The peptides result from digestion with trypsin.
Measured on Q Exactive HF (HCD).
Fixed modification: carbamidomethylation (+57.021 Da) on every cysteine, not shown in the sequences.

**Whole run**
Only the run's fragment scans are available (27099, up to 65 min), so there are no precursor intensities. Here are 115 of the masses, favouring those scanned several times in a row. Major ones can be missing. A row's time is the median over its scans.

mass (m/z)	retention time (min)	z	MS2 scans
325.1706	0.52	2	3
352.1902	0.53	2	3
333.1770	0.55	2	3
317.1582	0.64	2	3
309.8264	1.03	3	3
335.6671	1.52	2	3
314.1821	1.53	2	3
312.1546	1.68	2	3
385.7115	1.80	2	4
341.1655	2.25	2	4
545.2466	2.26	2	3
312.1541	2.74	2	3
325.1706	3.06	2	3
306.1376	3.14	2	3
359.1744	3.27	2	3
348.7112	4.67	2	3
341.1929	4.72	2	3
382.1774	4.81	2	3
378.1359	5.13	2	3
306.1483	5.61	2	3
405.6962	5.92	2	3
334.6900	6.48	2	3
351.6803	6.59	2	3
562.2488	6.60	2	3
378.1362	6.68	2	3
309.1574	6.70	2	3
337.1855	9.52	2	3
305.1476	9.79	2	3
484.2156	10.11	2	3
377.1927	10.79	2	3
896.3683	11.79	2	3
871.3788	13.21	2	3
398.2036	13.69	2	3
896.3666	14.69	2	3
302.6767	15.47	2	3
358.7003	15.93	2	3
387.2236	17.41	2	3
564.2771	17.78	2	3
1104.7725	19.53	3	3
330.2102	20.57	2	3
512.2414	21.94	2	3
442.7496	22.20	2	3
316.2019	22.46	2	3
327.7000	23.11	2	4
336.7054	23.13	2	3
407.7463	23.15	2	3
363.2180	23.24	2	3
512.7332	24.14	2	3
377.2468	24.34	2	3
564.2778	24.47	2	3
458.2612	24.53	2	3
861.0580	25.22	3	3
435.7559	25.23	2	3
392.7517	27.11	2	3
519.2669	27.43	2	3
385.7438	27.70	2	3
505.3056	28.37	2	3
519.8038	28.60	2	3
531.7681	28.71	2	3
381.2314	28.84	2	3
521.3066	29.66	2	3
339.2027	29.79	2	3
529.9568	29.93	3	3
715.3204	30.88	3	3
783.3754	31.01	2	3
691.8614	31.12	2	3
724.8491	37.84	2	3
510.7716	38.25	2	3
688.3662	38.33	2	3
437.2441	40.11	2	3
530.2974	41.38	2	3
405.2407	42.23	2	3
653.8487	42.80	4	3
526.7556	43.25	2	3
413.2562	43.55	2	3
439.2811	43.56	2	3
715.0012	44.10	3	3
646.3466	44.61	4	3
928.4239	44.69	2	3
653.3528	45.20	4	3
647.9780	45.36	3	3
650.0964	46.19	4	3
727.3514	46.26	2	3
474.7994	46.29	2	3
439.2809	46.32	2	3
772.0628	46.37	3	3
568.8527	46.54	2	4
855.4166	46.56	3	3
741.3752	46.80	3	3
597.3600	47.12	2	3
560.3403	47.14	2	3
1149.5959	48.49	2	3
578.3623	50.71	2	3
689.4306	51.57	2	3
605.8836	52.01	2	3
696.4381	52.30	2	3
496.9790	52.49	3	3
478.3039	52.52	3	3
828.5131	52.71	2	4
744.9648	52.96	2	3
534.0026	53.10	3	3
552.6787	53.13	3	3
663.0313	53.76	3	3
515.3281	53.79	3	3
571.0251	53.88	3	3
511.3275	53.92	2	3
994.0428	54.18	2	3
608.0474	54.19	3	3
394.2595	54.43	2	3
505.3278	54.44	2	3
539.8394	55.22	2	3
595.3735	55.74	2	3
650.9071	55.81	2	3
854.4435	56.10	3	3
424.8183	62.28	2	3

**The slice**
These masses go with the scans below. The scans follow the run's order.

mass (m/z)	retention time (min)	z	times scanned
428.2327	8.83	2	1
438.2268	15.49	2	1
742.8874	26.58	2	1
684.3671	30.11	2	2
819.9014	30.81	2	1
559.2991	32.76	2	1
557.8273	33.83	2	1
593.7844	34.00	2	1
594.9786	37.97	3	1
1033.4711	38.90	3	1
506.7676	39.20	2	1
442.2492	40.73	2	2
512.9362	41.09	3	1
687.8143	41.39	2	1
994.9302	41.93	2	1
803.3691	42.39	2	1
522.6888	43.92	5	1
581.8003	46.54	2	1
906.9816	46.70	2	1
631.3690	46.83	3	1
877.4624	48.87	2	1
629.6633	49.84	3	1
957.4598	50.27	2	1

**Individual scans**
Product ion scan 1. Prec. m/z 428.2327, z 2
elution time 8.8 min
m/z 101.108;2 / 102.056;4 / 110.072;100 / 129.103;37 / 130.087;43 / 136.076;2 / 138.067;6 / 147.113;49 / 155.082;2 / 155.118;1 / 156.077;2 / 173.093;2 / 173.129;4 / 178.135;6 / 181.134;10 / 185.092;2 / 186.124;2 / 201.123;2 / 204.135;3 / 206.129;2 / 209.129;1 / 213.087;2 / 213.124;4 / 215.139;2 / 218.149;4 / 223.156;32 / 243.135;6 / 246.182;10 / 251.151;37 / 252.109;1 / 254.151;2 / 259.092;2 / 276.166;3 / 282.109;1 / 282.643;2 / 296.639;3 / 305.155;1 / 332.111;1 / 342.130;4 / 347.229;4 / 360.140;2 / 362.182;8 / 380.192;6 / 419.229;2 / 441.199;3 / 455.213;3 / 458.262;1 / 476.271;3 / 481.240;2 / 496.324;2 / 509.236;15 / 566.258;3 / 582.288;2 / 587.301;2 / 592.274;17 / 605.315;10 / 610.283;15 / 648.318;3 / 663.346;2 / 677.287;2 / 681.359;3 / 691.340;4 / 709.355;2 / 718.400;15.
Fragment ions: 147.11 = y1+ | 476.27 = y4+ | 605.32 = y5+ | 718.40 = y6+ | 251.15 = b2+ | 380.19 = b3+ | 709.36 = b6+ | 129.10 = y1-H2O+ | 130.09 = y1-NH3+ | 458.26 = y4-H2O+ | 587.30 = y5-H2O+ | 362.18 = b3-H2O+ | 691.34 = b6-H2O+ | 223.16 = a2+ | 681.36 = a6+ | 419.23 = parent-H2O++ | 215.14 = internal-TL | 243.14 = internal-LE | 101.11 = imm K | 102.06 = imm E | 110.07 = imm H
Rank 1: HLEDTLK (90%)

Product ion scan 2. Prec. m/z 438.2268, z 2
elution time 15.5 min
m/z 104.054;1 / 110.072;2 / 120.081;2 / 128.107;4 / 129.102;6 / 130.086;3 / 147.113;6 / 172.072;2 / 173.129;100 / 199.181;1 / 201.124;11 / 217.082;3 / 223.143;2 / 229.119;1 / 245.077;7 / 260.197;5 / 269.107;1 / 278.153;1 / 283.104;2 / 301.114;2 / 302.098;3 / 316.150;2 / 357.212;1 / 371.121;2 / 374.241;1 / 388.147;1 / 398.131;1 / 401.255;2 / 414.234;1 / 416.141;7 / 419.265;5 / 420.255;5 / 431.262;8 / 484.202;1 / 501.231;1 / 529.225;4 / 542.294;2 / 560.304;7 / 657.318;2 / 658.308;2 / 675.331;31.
Fragment ions: 147.11 = y1+ | 260.20 = y2+ | 374.24 = y3+ | 431.26 = y4+ | 560.30 = y5+ | 675.33 = y6+ | 201.12 = b2+ | 316.15 = b3+ | 129.10 = y1-H2O+ | 130.09 = y1-NH3+ | 357.21 = y3-NH3+ | 414.23 = y4-NH3+ | 542.29 = y5-H2O+ | 657.32 = y6-H2O+ | 658.31 = y6-NH3+ | 484.20 = b5-H2O+ | 173.13 = a2+ | 172.07 = internal-GN | 217.08 = internal-DE-CO | 229.12 = internal-LD | 245.08 = internal-DE | 283.10 = internal-EGN-H2O | 301.11 = internal-EGN | 302.10 = internal-DEG | 416.14 = internal-DEGN
Rank 1: SLDEGNLK (99%)

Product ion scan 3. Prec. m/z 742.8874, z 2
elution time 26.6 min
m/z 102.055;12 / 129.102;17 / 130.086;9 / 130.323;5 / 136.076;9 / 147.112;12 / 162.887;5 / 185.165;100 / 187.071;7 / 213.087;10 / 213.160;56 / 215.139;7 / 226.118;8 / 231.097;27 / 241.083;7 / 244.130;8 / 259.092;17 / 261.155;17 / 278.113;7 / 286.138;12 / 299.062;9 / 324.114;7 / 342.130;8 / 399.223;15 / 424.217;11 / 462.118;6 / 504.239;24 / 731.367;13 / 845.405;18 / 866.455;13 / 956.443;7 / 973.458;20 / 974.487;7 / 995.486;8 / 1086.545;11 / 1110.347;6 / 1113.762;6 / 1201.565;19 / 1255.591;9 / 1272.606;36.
Fragment ions: 147.11 = y1+ | 504.24 = y4+ | 731.37 = y6+ | 845.41 = y7+ | 973.46 = y8+ | 1086.55 = y9+ | 1201.57 = y10+ | 1272.61 = y11+ | 213.16 = b2+ | 399.22 = b4+ | 129.10 = y1-H2O+ | 130.09 = y1-NH3+ | 244.13 = y2-H2O+ | 956.44 = y8-NH3+ | 1255.59 = y11-NH3+ | 185.17 = a2+ | 187.07 = internal-AD | 286.14 = internal-VAD
Rank 1: IVADLQNNLNQDK (99%)

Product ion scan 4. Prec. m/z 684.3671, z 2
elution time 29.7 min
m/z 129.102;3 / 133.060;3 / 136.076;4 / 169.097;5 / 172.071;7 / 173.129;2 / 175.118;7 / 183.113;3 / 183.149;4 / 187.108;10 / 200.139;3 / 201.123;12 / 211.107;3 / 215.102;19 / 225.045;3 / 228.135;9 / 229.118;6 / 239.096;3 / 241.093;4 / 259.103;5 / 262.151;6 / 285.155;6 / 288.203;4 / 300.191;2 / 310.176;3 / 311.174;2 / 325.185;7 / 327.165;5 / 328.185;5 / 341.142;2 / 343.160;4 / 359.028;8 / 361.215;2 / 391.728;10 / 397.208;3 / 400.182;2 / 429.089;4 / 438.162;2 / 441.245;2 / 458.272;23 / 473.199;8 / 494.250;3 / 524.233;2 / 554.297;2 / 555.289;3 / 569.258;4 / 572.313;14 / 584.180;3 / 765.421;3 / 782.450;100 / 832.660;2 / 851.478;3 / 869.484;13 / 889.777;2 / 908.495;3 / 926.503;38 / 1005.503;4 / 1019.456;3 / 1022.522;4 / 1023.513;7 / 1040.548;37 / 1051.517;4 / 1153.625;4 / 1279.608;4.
Fragment ions: 175.12 = y1+ | 262.15 = y2+ | 361.22 = y3+ | 458.27 = y4+ | 572.31 = y5+ | 782.45 = y7+ | 391.73 = y7++ | 869.48 = y8+ | 926.50 = y9+ | 1040.55 = y10+ | 1153.63 = y11+ | 215.10 = b2+ | 328.19 = b3+ | 441.25 = y4-NH3+ | 554.30 = y5-H2O+ | 555.29 = y5-NH3+ | 765.42 = y7-NH3+ | 851.48 = y8-H2O+ | 908.50 = y9-H2O+ | 1023.51 = y10-NH3+ | 310.18 = b3-H2O+ | 569.26 = b6-NH3+ | 187.11 = a2+ | 300.19 = a3+ | 172.07 = internal-NG | 200.14 = internal-IN-CO | 201.12 = internal-DI-CO | 228.14 = internal-IN | 229.12 = internal-DI | 241.09 = internal-NGS-H2O | 259.10 = internal-NGS | 285.16 = internal-ING | 325.19 = internal-PIN | 343.16 = internal-DIN | 400.18 = internal-DING
Rank 1: VDINGSPINPVSR (99%)

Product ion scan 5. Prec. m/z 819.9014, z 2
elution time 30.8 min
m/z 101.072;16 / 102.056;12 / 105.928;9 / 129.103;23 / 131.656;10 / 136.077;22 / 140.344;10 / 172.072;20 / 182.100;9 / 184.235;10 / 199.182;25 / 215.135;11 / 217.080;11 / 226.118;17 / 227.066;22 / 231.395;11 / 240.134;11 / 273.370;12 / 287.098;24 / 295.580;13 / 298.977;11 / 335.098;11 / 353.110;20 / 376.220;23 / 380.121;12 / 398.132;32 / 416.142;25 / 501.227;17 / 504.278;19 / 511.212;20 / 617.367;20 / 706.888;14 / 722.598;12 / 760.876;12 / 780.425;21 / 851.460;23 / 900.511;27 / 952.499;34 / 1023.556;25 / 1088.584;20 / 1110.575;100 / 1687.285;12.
Fragment ions: 376.22 = y3+ | 504.28 = y4+ | 617.37 = y5+ | 780.43 = y6+ | 851.46 = y7+ | 952.50 = y8+ | 1023.56 = y9+ | 1110.58 = y10+ | 416.14 = b4+ | 129.10 = y1-H2O+ | 227.07 = b2-H2O+ | 398.13 = b4-H2O+ | 511.21 = b5-H2O+ | 102.06 = a1+ | 217.08 = a2+ | 172.07 = internal-GN | 287.10 = internal-DGN | 101.07 = imm Q | 136.08 = imm Y
Rank 1: EDGNISATAYLQTQK (99%)

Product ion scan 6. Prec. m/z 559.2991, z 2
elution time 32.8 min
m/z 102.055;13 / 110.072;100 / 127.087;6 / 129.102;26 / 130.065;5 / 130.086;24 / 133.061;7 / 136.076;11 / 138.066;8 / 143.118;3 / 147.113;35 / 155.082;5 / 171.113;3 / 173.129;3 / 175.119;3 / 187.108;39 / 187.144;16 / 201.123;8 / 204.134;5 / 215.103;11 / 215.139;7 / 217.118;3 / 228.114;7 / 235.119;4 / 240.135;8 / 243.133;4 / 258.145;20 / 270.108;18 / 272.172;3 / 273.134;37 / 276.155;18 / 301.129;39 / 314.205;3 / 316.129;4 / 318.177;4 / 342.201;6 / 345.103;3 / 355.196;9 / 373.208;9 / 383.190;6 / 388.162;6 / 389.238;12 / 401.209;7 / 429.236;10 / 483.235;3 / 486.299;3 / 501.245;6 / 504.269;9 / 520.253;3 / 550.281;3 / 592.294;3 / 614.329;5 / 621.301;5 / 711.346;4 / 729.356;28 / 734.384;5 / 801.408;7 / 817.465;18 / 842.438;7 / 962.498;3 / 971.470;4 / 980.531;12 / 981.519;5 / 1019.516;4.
Fragment ions: 147.11 = y1+ | 276.16 = y2+ | 389.24 = y3+ | 504.27 = y4+ | 817.47 = y7+ | 980.53 = y8+ | 301.13 = b2+ | 388.16 = b3+ | 501.25 = b4+ | 614.33 = b5+ | 729.36 = b6+ | 842.44 = b7+ | 129.10 = y1-H2O+ | 130.09 = y1-NH3+ | 258.15 = y2-H2O+ | 483.24 = b4-H2O+ | 711.35 = b6-H2O+ | 273.13 = a2+ | 173.13 = internal-SL-CO | 201.12 = internal-SL | 215.14 = internal-IE-CO | 243.13 = internal-IE | 314.21 = internal-SLL | 342.20 = internal-LLD | 429.24 = internal-SLLD | 102.06 = imm E | 110.07 = imm H | 136.08 = imm Y
Rank 1: HYSLLDIEK (99%)

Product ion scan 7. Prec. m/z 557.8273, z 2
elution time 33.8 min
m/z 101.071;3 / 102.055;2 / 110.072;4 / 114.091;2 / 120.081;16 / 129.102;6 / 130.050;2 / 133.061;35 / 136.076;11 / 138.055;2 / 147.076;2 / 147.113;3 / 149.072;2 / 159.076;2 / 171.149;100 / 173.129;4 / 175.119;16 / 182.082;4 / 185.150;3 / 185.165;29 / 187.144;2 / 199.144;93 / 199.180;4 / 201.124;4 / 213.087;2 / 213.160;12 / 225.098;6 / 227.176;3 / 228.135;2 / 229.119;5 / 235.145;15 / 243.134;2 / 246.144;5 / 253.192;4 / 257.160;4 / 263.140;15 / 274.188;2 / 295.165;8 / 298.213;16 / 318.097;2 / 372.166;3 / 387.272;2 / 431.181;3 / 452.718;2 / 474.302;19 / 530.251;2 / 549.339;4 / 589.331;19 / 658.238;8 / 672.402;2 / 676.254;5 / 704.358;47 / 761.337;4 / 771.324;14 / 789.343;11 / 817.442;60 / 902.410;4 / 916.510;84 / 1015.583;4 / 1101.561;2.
Fragment ions: 175.12 = y1+ | 274.19 = y2+ | 387.27 = y3+ | 474.30 = y4+ | 589.33 = y5+ | 704.36 = y6+ | 817.44 = y7+ | 916.51 = y8+ | 1015.58 = y9+ | 199.14 = b2+ | 298.21 = b3+ | 257.16 = y2-NH3+ | 171.15 = a2+ | 173.13 = internal-SI-CO | 185.17 = internal-VI-CO | 201.12 = internal-SI | 213.16 = internal-VI | 229.12 = internal-ID | 431.18 = internal-IDDS
Rank 1: VVVIDDSIVR (99%)

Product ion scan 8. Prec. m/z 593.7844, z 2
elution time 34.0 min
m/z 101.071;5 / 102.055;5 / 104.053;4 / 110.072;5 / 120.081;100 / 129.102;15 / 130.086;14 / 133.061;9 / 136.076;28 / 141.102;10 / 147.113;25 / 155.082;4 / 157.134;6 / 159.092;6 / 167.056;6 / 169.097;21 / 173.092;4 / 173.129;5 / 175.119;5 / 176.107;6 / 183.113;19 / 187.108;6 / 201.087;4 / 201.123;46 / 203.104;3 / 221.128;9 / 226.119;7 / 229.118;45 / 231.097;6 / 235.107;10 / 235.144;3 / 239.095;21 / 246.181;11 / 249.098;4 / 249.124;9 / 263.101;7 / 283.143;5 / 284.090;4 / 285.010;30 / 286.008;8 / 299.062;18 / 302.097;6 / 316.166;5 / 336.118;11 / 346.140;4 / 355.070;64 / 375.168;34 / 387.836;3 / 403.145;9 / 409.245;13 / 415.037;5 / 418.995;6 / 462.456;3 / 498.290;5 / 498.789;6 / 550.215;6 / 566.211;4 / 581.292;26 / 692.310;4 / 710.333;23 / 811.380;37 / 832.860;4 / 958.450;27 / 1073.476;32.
Fragment ions: 147.11 = y1+ | 246.18 = y2+ | 409.25 = y3+ | 581.29 = y5+ | 710.33 = y6+ | 811.38 = y7+ | 958.45 = y8+ | 1073.48 = y9+ | 229.12 = b2+ | 129.10 = y1-H2O+ | 130.09 = y1-NH3+ | 201.12 = a2+ | 203.10 = internal-TE-CO | 221.13 = internal-FT-CO | 231.10 = internal-TE | 235.11 = internal-DF-CO | 249.12 = internal-FT | 263.10 = internal-DF | 284.09 = internal-EGD-H2O | 302.10 = internal-EGD | 336.12 = internal-GDY | 403.15 = internal-TEGD | 102.06 = imm E | 120.08 = imm F | 136.08 = imm Y
Rank 1: IDFTEGDYVK (99%)

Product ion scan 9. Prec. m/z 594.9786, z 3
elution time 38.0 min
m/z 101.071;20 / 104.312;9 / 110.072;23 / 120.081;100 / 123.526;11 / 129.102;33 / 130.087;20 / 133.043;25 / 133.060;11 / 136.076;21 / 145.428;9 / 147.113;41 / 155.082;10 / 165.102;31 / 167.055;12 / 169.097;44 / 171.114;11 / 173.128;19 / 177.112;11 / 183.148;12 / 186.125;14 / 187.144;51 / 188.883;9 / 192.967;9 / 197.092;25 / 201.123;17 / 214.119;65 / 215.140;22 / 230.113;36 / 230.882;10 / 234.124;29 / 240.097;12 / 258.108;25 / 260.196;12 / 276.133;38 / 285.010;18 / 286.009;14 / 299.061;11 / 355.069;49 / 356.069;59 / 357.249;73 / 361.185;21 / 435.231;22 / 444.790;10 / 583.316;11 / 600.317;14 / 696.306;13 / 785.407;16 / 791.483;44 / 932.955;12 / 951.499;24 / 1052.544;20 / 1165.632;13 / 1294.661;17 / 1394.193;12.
Fragment ions: 147.11 = y1+ | 260.20 = y2+ | 357.25 = y3+ | 791.48 = y7+ | 951.50 = y8+ | 1052.54 = y9+ | 1165.63 = y10+ | 583.32 = y10++ | 1294.66 = y11+ | 785.41 = y13++ | 214.12 = b2+ | 361.19 = b3+ | 129.10 = y1-H2O+ | 130.09 = y1-NH3+ | 197.09 = b2-NH3+ | 186.13 = a2+ | 187.14 = internal-LT-CO | 215.14 = internal-LT | 230.11 = internal-QE-CO | 240.10 = internal-QE-H2O | 258.11 = internal-QE | 276.13 = internal-FQ | 435.23 = internal-PTHV | 101.07 = imm Q | 110.07 = imm H | 120.08 = imm F | 133.04 = imm C(cam)
Rank 1: VNFQELTCPTHVPIK (99%)

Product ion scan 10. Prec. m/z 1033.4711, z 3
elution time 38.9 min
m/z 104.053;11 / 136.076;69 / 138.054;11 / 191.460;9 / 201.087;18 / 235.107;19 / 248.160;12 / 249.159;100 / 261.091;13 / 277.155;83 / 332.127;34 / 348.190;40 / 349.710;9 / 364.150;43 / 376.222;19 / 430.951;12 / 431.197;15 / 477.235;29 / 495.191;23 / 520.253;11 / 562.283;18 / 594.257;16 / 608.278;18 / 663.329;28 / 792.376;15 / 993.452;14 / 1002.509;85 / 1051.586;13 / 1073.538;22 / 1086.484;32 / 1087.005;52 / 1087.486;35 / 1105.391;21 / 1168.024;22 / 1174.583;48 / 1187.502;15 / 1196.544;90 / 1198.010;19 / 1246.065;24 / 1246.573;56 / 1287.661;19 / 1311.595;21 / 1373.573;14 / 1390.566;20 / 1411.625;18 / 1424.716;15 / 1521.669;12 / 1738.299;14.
Fragment ions: 248.16 = y2+ | 376.22 = y4+ | 562.28 = y6+ | 663.33 = y7+ | 792.38 = y8+ | 1002.51 = y10+ | 1073.54 = y11+ | 1174.58 = y12+ | 1287.66 = y13+ | 1424.72 = y14+ | 993.45 = y19++ | 1086.48 = y21++ | 1168.02 = y22++ | 1196.54 = y23++ | 1246.07 = y24++ | 1311.60 = y25++ | 1411.63 = y27++ | 277.16 = b2+ | 348.19 = b3+ | 477.24 = b4+ | 608.28 = b5+ | 249.16 = a2+ | 201.09 = internal-AE | 235.11 = internal-YA | 261.09 = internal-EM | 332.13 = internal-AEM | 364.15 = internal-YAE | 431.20 = internal-AEMV | 495.19 = internal-YAEM | 104.05 = imm M | 136.08 = imm Y | 1246.57 = y24++ iso1
Rank 1: IYAEMVGYGETCDANHITAPIETGEGATK (99%)

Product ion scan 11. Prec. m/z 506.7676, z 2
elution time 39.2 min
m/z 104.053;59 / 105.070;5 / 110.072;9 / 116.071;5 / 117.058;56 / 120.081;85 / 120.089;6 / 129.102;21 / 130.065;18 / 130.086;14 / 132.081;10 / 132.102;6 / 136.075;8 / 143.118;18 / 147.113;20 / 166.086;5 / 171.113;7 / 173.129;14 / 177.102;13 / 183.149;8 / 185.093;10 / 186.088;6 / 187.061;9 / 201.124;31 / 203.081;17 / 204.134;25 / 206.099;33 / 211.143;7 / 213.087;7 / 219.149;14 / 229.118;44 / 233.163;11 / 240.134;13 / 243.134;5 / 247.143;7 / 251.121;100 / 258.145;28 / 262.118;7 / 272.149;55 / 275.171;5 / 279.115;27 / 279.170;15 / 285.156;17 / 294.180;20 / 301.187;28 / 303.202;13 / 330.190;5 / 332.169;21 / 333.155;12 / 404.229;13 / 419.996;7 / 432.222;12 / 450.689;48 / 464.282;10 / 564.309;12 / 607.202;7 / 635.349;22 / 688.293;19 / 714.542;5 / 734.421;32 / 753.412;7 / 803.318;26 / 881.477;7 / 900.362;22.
Fragment ions: 147.11 = y1+ | 204.13 = y2+ | 303.20 = y3+ | 564.31 = y5+ | 635.35 = y6+ | 734.42 = y7+ | 881.48 = y8+ | 279.12 = b2+ | 129.10 = y1-H2O+ | 130.09 = y1-NH3+ | 251.12 = a2+ | 285.16 = internal-VAN | 333.16 = internal-ANF | 432.22 = internal-FVAN | 104.05 = imm M | 120.08 = imm F
Rank 1: MFVANFVGK (99%)

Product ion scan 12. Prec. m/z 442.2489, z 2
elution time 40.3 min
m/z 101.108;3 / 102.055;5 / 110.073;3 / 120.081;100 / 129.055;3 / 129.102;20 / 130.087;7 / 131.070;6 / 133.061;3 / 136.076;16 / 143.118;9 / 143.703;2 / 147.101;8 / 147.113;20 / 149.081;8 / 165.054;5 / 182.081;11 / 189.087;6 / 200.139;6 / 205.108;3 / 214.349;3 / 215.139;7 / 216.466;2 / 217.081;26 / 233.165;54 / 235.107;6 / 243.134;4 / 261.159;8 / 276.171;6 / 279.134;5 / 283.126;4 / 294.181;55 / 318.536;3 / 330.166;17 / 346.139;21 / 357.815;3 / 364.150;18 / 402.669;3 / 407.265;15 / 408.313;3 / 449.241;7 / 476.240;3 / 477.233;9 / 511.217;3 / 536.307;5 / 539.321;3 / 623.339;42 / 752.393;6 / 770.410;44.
Fragment ions: 147.11 = y1+ | 294.18 = y2+ | 407.27 = y3+ | 536.31 = y4+ | 623.34 = y5+ | 770.41 = y6+ | 261.16 = b2+ | 477.23 = b4+ | 129.10 = y1-H2O+ | 130.09 = y1-NH3+ | 276.17 = y2-H2O+ | 752.39 = y6-H2O+ | 233.17 = a2+ | 449.24 = a4+ | 189.09 = internal-SE-CO | 215.14 = internal-EI-CO | 217.08 = internal-SE | 235.11 = internal-FS | 243.13 = internal-EI | 330.17 = internal-SEI | 346.14 = internal-FSE-H2O | 364.15 = internal-FSE | 101.11 = imm K | 102.06 = imm E | 120.08 = imm F
Rank 1: IFSEIFK (99%)

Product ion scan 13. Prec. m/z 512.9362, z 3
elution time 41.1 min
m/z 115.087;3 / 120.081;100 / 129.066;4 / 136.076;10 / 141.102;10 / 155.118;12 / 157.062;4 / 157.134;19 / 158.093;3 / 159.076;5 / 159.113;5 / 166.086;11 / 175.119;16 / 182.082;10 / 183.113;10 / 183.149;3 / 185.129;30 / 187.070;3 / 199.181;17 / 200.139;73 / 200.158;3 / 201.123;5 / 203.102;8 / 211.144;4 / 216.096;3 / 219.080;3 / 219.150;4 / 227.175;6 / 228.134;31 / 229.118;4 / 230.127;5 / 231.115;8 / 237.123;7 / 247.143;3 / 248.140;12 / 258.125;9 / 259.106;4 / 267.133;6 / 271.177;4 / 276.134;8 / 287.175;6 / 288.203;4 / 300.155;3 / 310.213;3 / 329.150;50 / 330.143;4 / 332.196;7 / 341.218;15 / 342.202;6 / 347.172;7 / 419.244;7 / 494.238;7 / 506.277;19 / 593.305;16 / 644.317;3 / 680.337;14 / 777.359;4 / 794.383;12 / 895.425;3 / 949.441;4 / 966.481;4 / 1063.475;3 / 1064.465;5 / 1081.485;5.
Fragment ions: 175.12 = y1+ | 288.20 = y2+ | 419.24 = y3+ | 506.28 = y4+ | 593.31 = y5+ | 680.34 = y6+ | 794.38 = y7+ | 895.43 = y8+ | 966.48 = y9+ | 1081.49 = y10+ | 228.13 = b2+ | 341.22 = b3+ | 158.09 = y1-NH3+ | 271.18 = y2-NH3+ | 777.36 = y7-NH3+ | 949.44 = y9-NH3+ | 1063.48 = y10-H2O+ | 1064.47 = y10-NH3+ | 200.14 = a2+ | 300.16 = internal-IDA | 342.20 = internal-IID
Rank 1: NIIIDATNSSSMLR at M+2 (99%)

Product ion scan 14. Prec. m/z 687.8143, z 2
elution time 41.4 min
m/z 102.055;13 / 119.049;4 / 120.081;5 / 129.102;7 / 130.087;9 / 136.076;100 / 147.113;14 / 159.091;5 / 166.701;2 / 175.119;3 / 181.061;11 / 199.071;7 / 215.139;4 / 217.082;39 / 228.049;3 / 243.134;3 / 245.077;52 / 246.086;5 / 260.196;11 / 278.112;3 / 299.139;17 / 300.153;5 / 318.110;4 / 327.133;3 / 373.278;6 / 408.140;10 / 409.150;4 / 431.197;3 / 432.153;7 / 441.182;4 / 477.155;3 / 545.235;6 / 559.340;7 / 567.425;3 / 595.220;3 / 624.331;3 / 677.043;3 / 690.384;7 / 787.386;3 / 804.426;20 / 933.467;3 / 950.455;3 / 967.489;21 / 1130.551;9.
Fragment ions: 147.11 = y1+ | 260.20 = y2+ | 373.28 = y3+ | 559.34 = y5+ | 690.38 = y6+ | 804.43 = y7+ | 967.49 = y8+ | 1130.55 = y9+ | 245.08 = b2+ | 408.14 = b3+ | 129.10 = y1-H2O+ | 130.09 = y1-NH3+ | 950.46 = y8-NH3+ | 217.08 = a2+ | 215.14 = internal-EI-CO | 243.13 = internal-EI | 278.11 = internal-YN | 299.14 = internal-YY-CO | 300.15 = internal-GEI | 318.11 = internal-MGE | 327.13 = internal-YY | 409.15 = internal-YNM | 431.20 = internal-MGEI | 432.15 = internal-NMGE | 102.06 = imm E | 136.08 = imm Y
Rank 1: DEYYNMGEIIK (99%)

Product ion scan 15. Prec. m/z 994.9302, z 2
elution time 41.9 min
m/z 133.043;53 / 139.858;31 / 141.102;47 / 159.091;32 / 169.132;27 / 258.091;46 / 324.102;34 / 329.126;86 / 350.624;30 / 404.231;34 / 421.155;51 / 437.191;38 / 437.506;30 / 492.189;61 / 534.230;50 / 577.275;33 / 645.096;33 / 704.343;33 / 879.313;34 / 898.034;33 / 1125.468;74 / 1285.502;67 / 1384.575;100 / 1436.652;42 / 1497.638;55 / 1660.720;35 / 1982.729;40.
Fragment ions: 404.23 = y3+ | 1125.47 = y9+ | 1285.50 = y10+ | 1384.58 = y11+ | 1497.64 = y12+ | 1660.72 = y13+ | 329.13 = b3+ | 492.19 = b4+ | 704.34 = b6+ | 141.10 = a2+ | 258.09 = internal-PC | 324.10 = internal-CY | 133.04 = imm C(cam) | 159.09 = imm W
Rank 1: APCYLVCGYNEEEAWK (90%)

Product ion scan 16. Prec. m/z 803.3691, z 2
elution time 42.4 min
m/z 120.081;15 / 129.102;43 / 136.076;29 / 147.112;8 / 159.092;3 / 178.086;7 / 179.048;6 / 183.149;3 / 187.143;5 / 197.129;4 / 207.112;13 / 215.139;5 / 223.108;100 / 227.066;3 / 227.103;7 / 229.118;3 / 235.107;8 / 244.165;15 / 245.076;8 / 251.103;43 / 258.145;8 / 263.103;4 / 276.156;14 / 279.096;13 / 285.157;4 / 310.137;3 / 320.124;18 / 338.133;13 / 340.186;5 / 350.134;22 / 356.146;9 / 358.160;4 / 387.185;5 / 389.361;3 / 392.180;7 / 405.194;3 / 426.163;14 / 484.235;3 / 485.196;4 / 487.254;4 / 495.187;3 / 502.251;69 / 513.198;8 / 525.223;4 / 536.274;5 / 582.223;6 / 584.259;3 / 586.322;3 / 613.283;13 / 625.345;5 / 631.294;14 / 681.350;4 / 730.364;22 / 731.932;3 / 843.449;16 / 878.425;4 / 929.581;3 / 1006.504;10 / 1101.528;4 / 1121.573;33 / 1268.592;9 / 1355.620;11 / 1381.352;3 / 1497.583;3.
Fragment ions: 147.11 = y1+ | 276.16 = y2+ | 405.19 = y3+ | 502.25 = y4+ | 631.29 = y5+ | 730.36 = y6+ | 843.45 = y7+ | 1006.50 = y8+ | 1268.59 = y10+ | 1355.62 = y11+ | 251.10 = b2+ | 338.13 = b3+ | 485.20 = b4+ | 129.10 = y1-H2O+ | 258.15 = y2-H2O+ | 387.19 = y3-H2O+ | 484.24 = y4-H2O+ | 613.28 = y5-H2O+ | 320.12 = b3-H2O+ | 582.22 = b5-H2O+ | 223.11 = a2+ | 310.14 = a3+ | 207.11 = internal-SF-CO | 227.10 = internal-EP | 229.12 = internal-VE | 235.11 = internal-SF | 263.10 = internal-FD | 279.10 = internal-DY | 350.13 = internal-SFD | 356.15 = internal-EPE | 392.18 = internal-DYI | 426.16 = internal-FDY | 513.20 = internal-YSFD | 120.08 = imm F | 136.08 = imm Y
Rank 1: SYSFDYIVEPEEK (99%)

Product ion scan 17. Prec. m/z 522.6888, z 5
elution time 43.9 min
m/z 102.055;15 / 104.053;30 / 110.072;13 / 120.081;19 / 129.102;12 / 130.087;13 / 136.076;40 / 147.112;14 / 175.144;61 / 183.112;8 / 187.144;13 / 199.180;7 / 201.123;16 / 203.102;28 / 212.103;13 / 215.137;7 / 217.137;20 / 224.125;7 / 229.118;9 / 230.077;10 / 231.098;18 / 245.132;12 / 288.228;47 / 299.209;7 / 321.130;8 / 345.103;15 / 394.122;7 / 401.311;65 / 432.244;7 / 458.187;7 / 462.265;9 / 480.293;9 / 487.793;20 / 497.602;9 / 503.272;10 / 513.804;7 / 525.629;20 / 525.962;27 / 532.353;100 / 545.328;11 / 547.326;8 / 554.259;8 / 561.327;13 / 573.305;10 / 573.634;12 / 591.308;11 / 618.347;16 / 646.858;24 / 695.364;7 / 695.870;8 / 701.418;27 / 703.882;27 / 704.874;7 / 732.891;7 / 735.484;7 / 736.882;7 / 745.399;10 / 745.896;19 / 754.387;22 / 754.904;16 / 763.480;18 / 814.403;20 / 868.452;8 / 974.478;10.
Fragment ions: no ion series assigned
Rank 1: none found

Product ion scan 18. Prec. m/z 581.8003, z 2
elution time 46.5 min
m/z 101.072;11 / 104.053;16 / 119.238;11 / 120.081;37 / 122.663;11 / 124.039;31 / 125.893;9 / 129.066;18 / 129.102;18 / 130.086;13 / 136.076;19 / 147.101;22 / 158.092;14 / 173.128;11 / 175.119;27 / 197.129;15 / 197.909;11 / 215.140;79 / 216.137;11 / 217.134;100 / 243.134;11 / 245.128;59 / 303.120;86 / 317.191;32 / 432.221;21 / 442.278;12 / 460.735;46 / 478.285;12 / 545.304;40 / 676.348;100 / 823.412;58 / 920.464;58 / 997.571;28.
Fragment ions: 175.12 = y1+ | 317.19 = y3+ | 432.22 = y4+ | 545.30 = y5+ | 676.35 = y6+ | 823.41 = y7+ | 920.46 = y8+ | 460.74 = y8++ | 243.13 = b2+ | 158.09 = y1-NH3+ | 215.14 = a2+ | 217.13 = internal-PF-CO | 245.13 = internal-PF | 104.05 = imm M | 120.08 = imm F
Rank 1: EIPFMLDAAR (99%)

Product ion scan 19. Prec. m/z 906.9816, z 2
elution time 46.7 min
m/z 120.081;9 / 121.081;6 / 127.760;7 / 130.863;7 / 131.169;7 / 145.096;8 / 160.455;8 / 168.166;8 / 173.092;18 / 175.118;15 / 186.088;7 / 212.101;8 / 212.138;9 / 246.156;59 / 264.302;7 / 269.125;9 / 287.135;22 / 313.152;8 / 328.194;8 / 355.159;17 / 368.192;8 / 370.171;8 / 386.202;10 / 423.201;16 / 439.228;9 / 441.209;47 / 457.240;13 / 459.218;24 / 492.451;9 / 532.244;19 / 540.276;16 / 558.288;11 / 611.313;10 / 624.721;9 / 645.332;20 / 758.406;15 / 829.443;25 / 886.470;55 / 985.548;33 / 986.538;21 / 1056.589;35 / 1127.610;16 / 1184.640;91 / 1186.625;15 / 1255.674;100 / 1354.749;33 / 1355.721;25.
Fragment ions: 175.12 = y1+ | 246.16 = y2+ | 532.24 = y5+ | 645.33 = y6+ | 758.41 = y7+ | 829.44 = y8+ | 886.47 = y9+ | 985.55 = y10+ | 1056.59 = y11+ | 1127.61 = y12+ | 1184.64 = y13+ | 1255.67 = y14+ | 1354.75 = y15+ | 173.09 = b2+ | 459.22 = b6+ | 558.29 = b7+ | 313.15 = b4-H2O+ | 370.17 = b5-H2O+ | 441.21 = b6-H2O+ | 540.28 = b7-H2O+ | 611.31 = b8-H2O+ | 145.10 = a2+ | 186.09 = internal-GGA | 287.14 = internal-ATGG
Rank 1: TATGGAVAGAAVGALLGNDAR (99%)

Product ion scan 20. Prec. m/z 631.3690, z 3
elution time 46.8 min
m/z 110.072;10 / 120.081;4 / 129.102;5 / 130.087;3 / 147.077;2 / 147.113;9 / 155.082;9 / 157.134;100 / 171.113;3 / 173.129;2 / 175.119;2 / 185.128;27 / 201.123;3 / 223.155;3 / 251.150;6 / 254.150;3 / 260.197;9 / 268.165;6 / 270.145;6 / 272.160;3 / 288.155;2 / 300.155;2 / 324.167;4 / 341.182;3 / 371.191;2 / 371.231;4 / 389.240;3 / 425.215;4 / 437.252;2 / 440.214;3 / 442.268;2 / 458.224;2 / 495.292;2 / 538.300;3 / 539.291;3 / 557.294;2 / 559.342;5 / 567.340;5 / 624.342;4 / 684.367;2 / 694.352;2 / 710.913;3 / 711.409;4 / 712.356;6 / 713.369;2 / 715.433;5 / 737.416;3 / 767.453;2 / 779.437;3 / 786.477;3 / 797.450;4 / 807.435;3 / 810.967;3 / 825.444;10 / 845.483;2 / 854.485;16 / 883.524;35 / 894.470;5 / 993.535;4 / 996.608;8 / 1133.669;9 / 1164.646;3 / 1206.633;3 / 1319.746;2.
Fragment ions: 147.11 = y1+ | 260.20 = y2+ | 389.24 = y3+ | 559.34 = y5+ | 715.43 = y7+ | 786.48 = y8+ | 883.52 = y9+ | 442.27 = y9++ | 996.61 = y10+ | 1133.67 = y11+ | 567.34 = y11++ | 710.91 = y14++ | 767.45 = y15++ | 810.97 = y16++ | 854.49 = y17++ | 185.13 = b2+ | 272.16 = b3+ | 129.10 = y1-H2O+ | 130.09 = y1-NH3+ | 371.23 = y3-H2O+ | 845.48 = y17-H2O++ | 254.15 = b3-H2O+ | 341.18 = b4-H2O+ | 157.13 = a2+ | 171.11 = internal-GI | 173.13 = internal-IS-CO | 201.12 = internal-IS | 223.16 = internal-HL-CO | 251.15 = internal-HL | 270.15 = internal-ISS-H2O | 288.16 = internal-ISS | 300.16 = internal-GIE | 324.17 = internal-SVH | 425.22 = internal-TSVH | 437.25 = internal-SVHL | 495.29 = internal-PAGVGI | 110.07 = imm H | 711.41 = y14++ iso1
Rank 1: AISSLTSVHLPAGVGIEIK (99%)

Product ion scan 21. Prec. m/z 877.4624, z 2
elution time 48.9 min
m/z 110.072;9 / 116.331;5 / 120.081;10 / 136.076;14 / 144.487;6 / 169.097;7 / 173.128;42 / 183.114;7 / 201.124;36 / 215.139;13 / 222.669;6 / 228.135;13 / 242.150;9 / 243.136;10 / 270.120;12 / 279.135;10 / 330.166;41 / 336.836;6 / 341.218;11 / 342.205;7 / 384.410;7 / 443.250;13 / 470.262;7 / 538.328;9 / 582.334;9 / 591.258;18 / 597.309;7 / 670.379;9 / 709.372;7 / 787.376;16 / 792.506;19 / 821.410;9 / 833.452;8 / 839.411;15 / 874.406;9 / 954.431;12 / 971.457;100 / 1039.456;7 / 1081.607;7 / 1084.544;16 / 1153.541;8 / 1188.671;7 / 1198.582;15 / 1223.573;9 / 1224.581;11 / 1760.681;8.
Fragment ions: 270.12 = y2+ | 591.26 = y5+ | 787.38 = y7+ | 874.41 = y8+ | 971.46 = y9+ | 1084.54 = y10+ | 1198.58 = y11+ | 201.12 = b2+ | 330.17 = b3+ | 443.25 = b4+ | 670.38 = b6+ | 954.43 = y9-NH3+ | 183.11 = b2-H2O+ | 538.33 = b5-H2O+ | 173.13 = a2+ | 215.14 = internal-EL-CO | 228.14 = internal-LN | 243.14 = internal-EL | 341.22 = internal-LLN | 342.21 = internal-VEL | 470.26 = internal-ELLN | 110.07 = imm H | 136.08 = imm Y
Rank 1: TVELLNIPSPVGYTHN (99%)

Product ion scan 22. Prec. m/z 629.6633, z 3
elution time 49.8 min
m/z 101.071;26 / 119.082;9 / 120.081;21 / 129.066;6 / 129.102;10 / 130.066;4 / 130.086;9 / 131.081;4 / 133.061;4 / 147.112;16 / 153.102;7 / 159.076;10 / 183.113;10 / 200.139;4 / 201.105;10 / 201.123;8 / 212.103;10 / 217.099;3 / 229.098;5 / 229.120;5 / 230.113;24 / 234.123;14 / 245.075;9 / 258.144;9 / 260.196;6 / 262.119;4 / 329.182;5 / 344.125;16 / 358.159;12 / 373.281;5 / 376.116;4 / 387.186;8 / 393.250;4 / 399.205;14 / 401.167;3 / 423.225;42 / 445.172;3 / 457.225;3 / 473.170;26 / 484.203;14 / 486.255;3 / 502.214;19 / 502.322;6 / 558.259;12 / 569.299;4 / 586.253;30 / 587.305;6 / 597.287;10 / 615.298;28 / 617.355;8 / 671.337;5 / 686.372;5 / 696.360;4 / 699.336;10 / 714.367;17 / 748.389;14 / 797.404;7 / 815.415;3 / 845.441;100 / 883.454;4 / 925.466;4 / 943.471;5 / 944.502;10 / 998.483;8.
Fragment ions: 147.11 = y1+ | 260.20 = y2+ | 373.28 = y3+ | 502.32 = y4+ | 617.36 = y5+ | 748.39 = y6+ | 845.44 = y7+ | 423.23 = y7++ | 944.50 = y8+ | 159.08 = b2+ | 258.14 = b3+ | 387.19 = b4+ | 502.21 = b5+ | 615.30 = b6+ | 714.37 = b7+ | 815.42 = b8+ | 943.47 = b9+ | 129.10 = y1-H2O+ | 130.09 = y1-NH3+ | 484.20 = b5-H2O+ | 597.29 = b6-H2O+ | 696.36 = b7-H2O+ | 797.40 = b8-H2O+ | 925.47 = b9-H2O+ | 131.08 = a2+ | 587.31 = a6+ | 686.37 = a7+ | 183.11 = internal-VT-H2O | 201.11 = internal-PM-CO | 201.12 = internal-VT | 212.10 = internal-TQ-H2O | 229.10 = internal-PM | 229.12 = internal-VE | 230.11 = internal-TQ | 245.08 = internal-ED | 329.18 = internal-VTQ | 344.13 = internal-PMD | 358.16 = internal-EDI | 376.12 = internal-MDE | 401.17 = internal-GVED | 457.23 = internal-VEDI | 473.17 = internal-PMDE | 586.25 = internal-PMDEL | 699.34 = internal-PMDELI | 101.07 = imm Q
Rank 1: TGVEDIVTQVPMDELIK (99%)

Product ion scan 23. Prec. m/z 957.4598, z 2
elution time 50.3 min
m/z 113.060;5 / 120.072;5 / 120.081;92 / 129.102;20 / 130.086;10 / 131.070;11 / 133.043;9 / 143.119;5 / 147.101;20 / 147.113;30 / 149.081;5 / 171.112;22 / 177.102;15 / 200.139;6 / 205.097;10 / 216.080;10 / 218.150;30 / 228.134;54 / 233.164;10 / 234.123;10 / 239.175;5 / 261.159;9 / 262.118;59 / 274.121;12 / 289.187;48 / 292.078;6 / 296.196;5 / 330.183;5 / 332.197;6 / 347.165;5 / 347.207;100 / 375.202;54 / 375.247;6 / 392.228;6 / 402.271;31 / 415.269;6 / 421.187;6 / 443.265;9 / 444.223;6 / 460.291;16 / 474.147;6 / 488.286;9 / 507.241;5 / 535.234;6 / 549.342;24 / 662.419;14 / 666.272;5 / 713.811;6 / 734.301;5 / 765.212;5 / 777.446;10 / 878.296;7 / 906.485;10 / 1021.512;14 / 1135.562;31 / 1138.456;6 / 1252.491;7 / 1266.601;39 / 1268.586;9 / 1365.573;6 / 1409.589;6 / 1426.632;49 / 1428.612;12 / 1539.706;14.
Fragment ions: 147.11 = y1+ | 218.15 = y2+ | 289.19 = y3+ | 402.27 = y4+ | 549.34 = y5+ | 662.42 = y6+ | 777.45 = y7+ | 906.49 = y8+ | 1021.51 = y9+ | 1135.56 = y10+ | 1266.60 = y11+ | 1426.63 = y12+ | 713.81 = y12++ | 1539.71 = y13+ | 171.11 = b2+ | 228.13 = b3+ | 375.20 = b4+ | 488.29 = b5+ | 1252.49 = b11+ | 1365.57 = b12+ | 129.10 = y1-H2O+ | 130.09 = y1-NH3+ | 143.12 = a2+ | 200.14 = a3+ | 347.21 = a4+ | 460.29 = a5+ | 177.10 = internal-GF-CO | 205.10 = internal-GF | 233.16 = internal-FL-CO | 261.16 = internal-FL | 262.12 = internal-GGF | 274.12 = internal-LC | 292.08 = internal-CM | 332.20 = internal-FLA | 421.19 = internal-FLC | 474.15 = internal-NDED | 120.08 = imm F | 133.04 = imm C(cam)
Rank 1: IGGFLCMNDEDLFLAAK (99%)

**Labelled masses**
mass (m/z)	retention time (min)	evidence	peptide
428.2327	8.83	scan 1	HLEDTLK
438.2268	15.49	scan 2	SLDEGNLK
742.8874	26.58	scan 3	IVADLQNNLNQDK
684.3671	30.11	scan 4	VDINGSPINPVSR
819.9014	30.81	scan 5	EDGNISATAYLQTQK
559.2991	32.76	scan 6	HYSLLDIEK
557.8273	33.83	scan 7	VVVIDDSIVR
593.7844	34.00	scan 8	IDFTEGDYVK
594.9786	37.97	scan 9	VNFQELTCPTHVPIK
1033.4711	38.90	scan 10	IYAEMVGYGETCDANHITAPIETGEGATK
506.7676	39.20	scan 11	MFVANFVGK
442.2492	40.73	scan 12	IFSEIFK
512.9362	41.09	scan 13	NIIIDATNSSSMLR at M+2
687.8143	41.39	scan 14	DEYYNMGEIIK
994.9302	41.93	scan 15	APCYLVCGYNEEEAWK
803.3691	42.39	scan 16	SYSFDYIVEPEEK
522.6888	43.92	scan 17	unknown
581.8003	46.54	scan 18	EIPFMLDAAR
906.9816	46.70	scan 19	TATGGAVAGAAVGALLGNDAR
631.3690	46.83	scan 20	AISSLTSVHLPAGVGIEIK
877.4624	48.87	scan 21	TVELLNIPSPVGYTHN
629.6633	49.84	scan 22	TGVEDIVTQVPMDELIK
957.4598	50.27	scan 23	IGGFLCMNDEDLFLAAK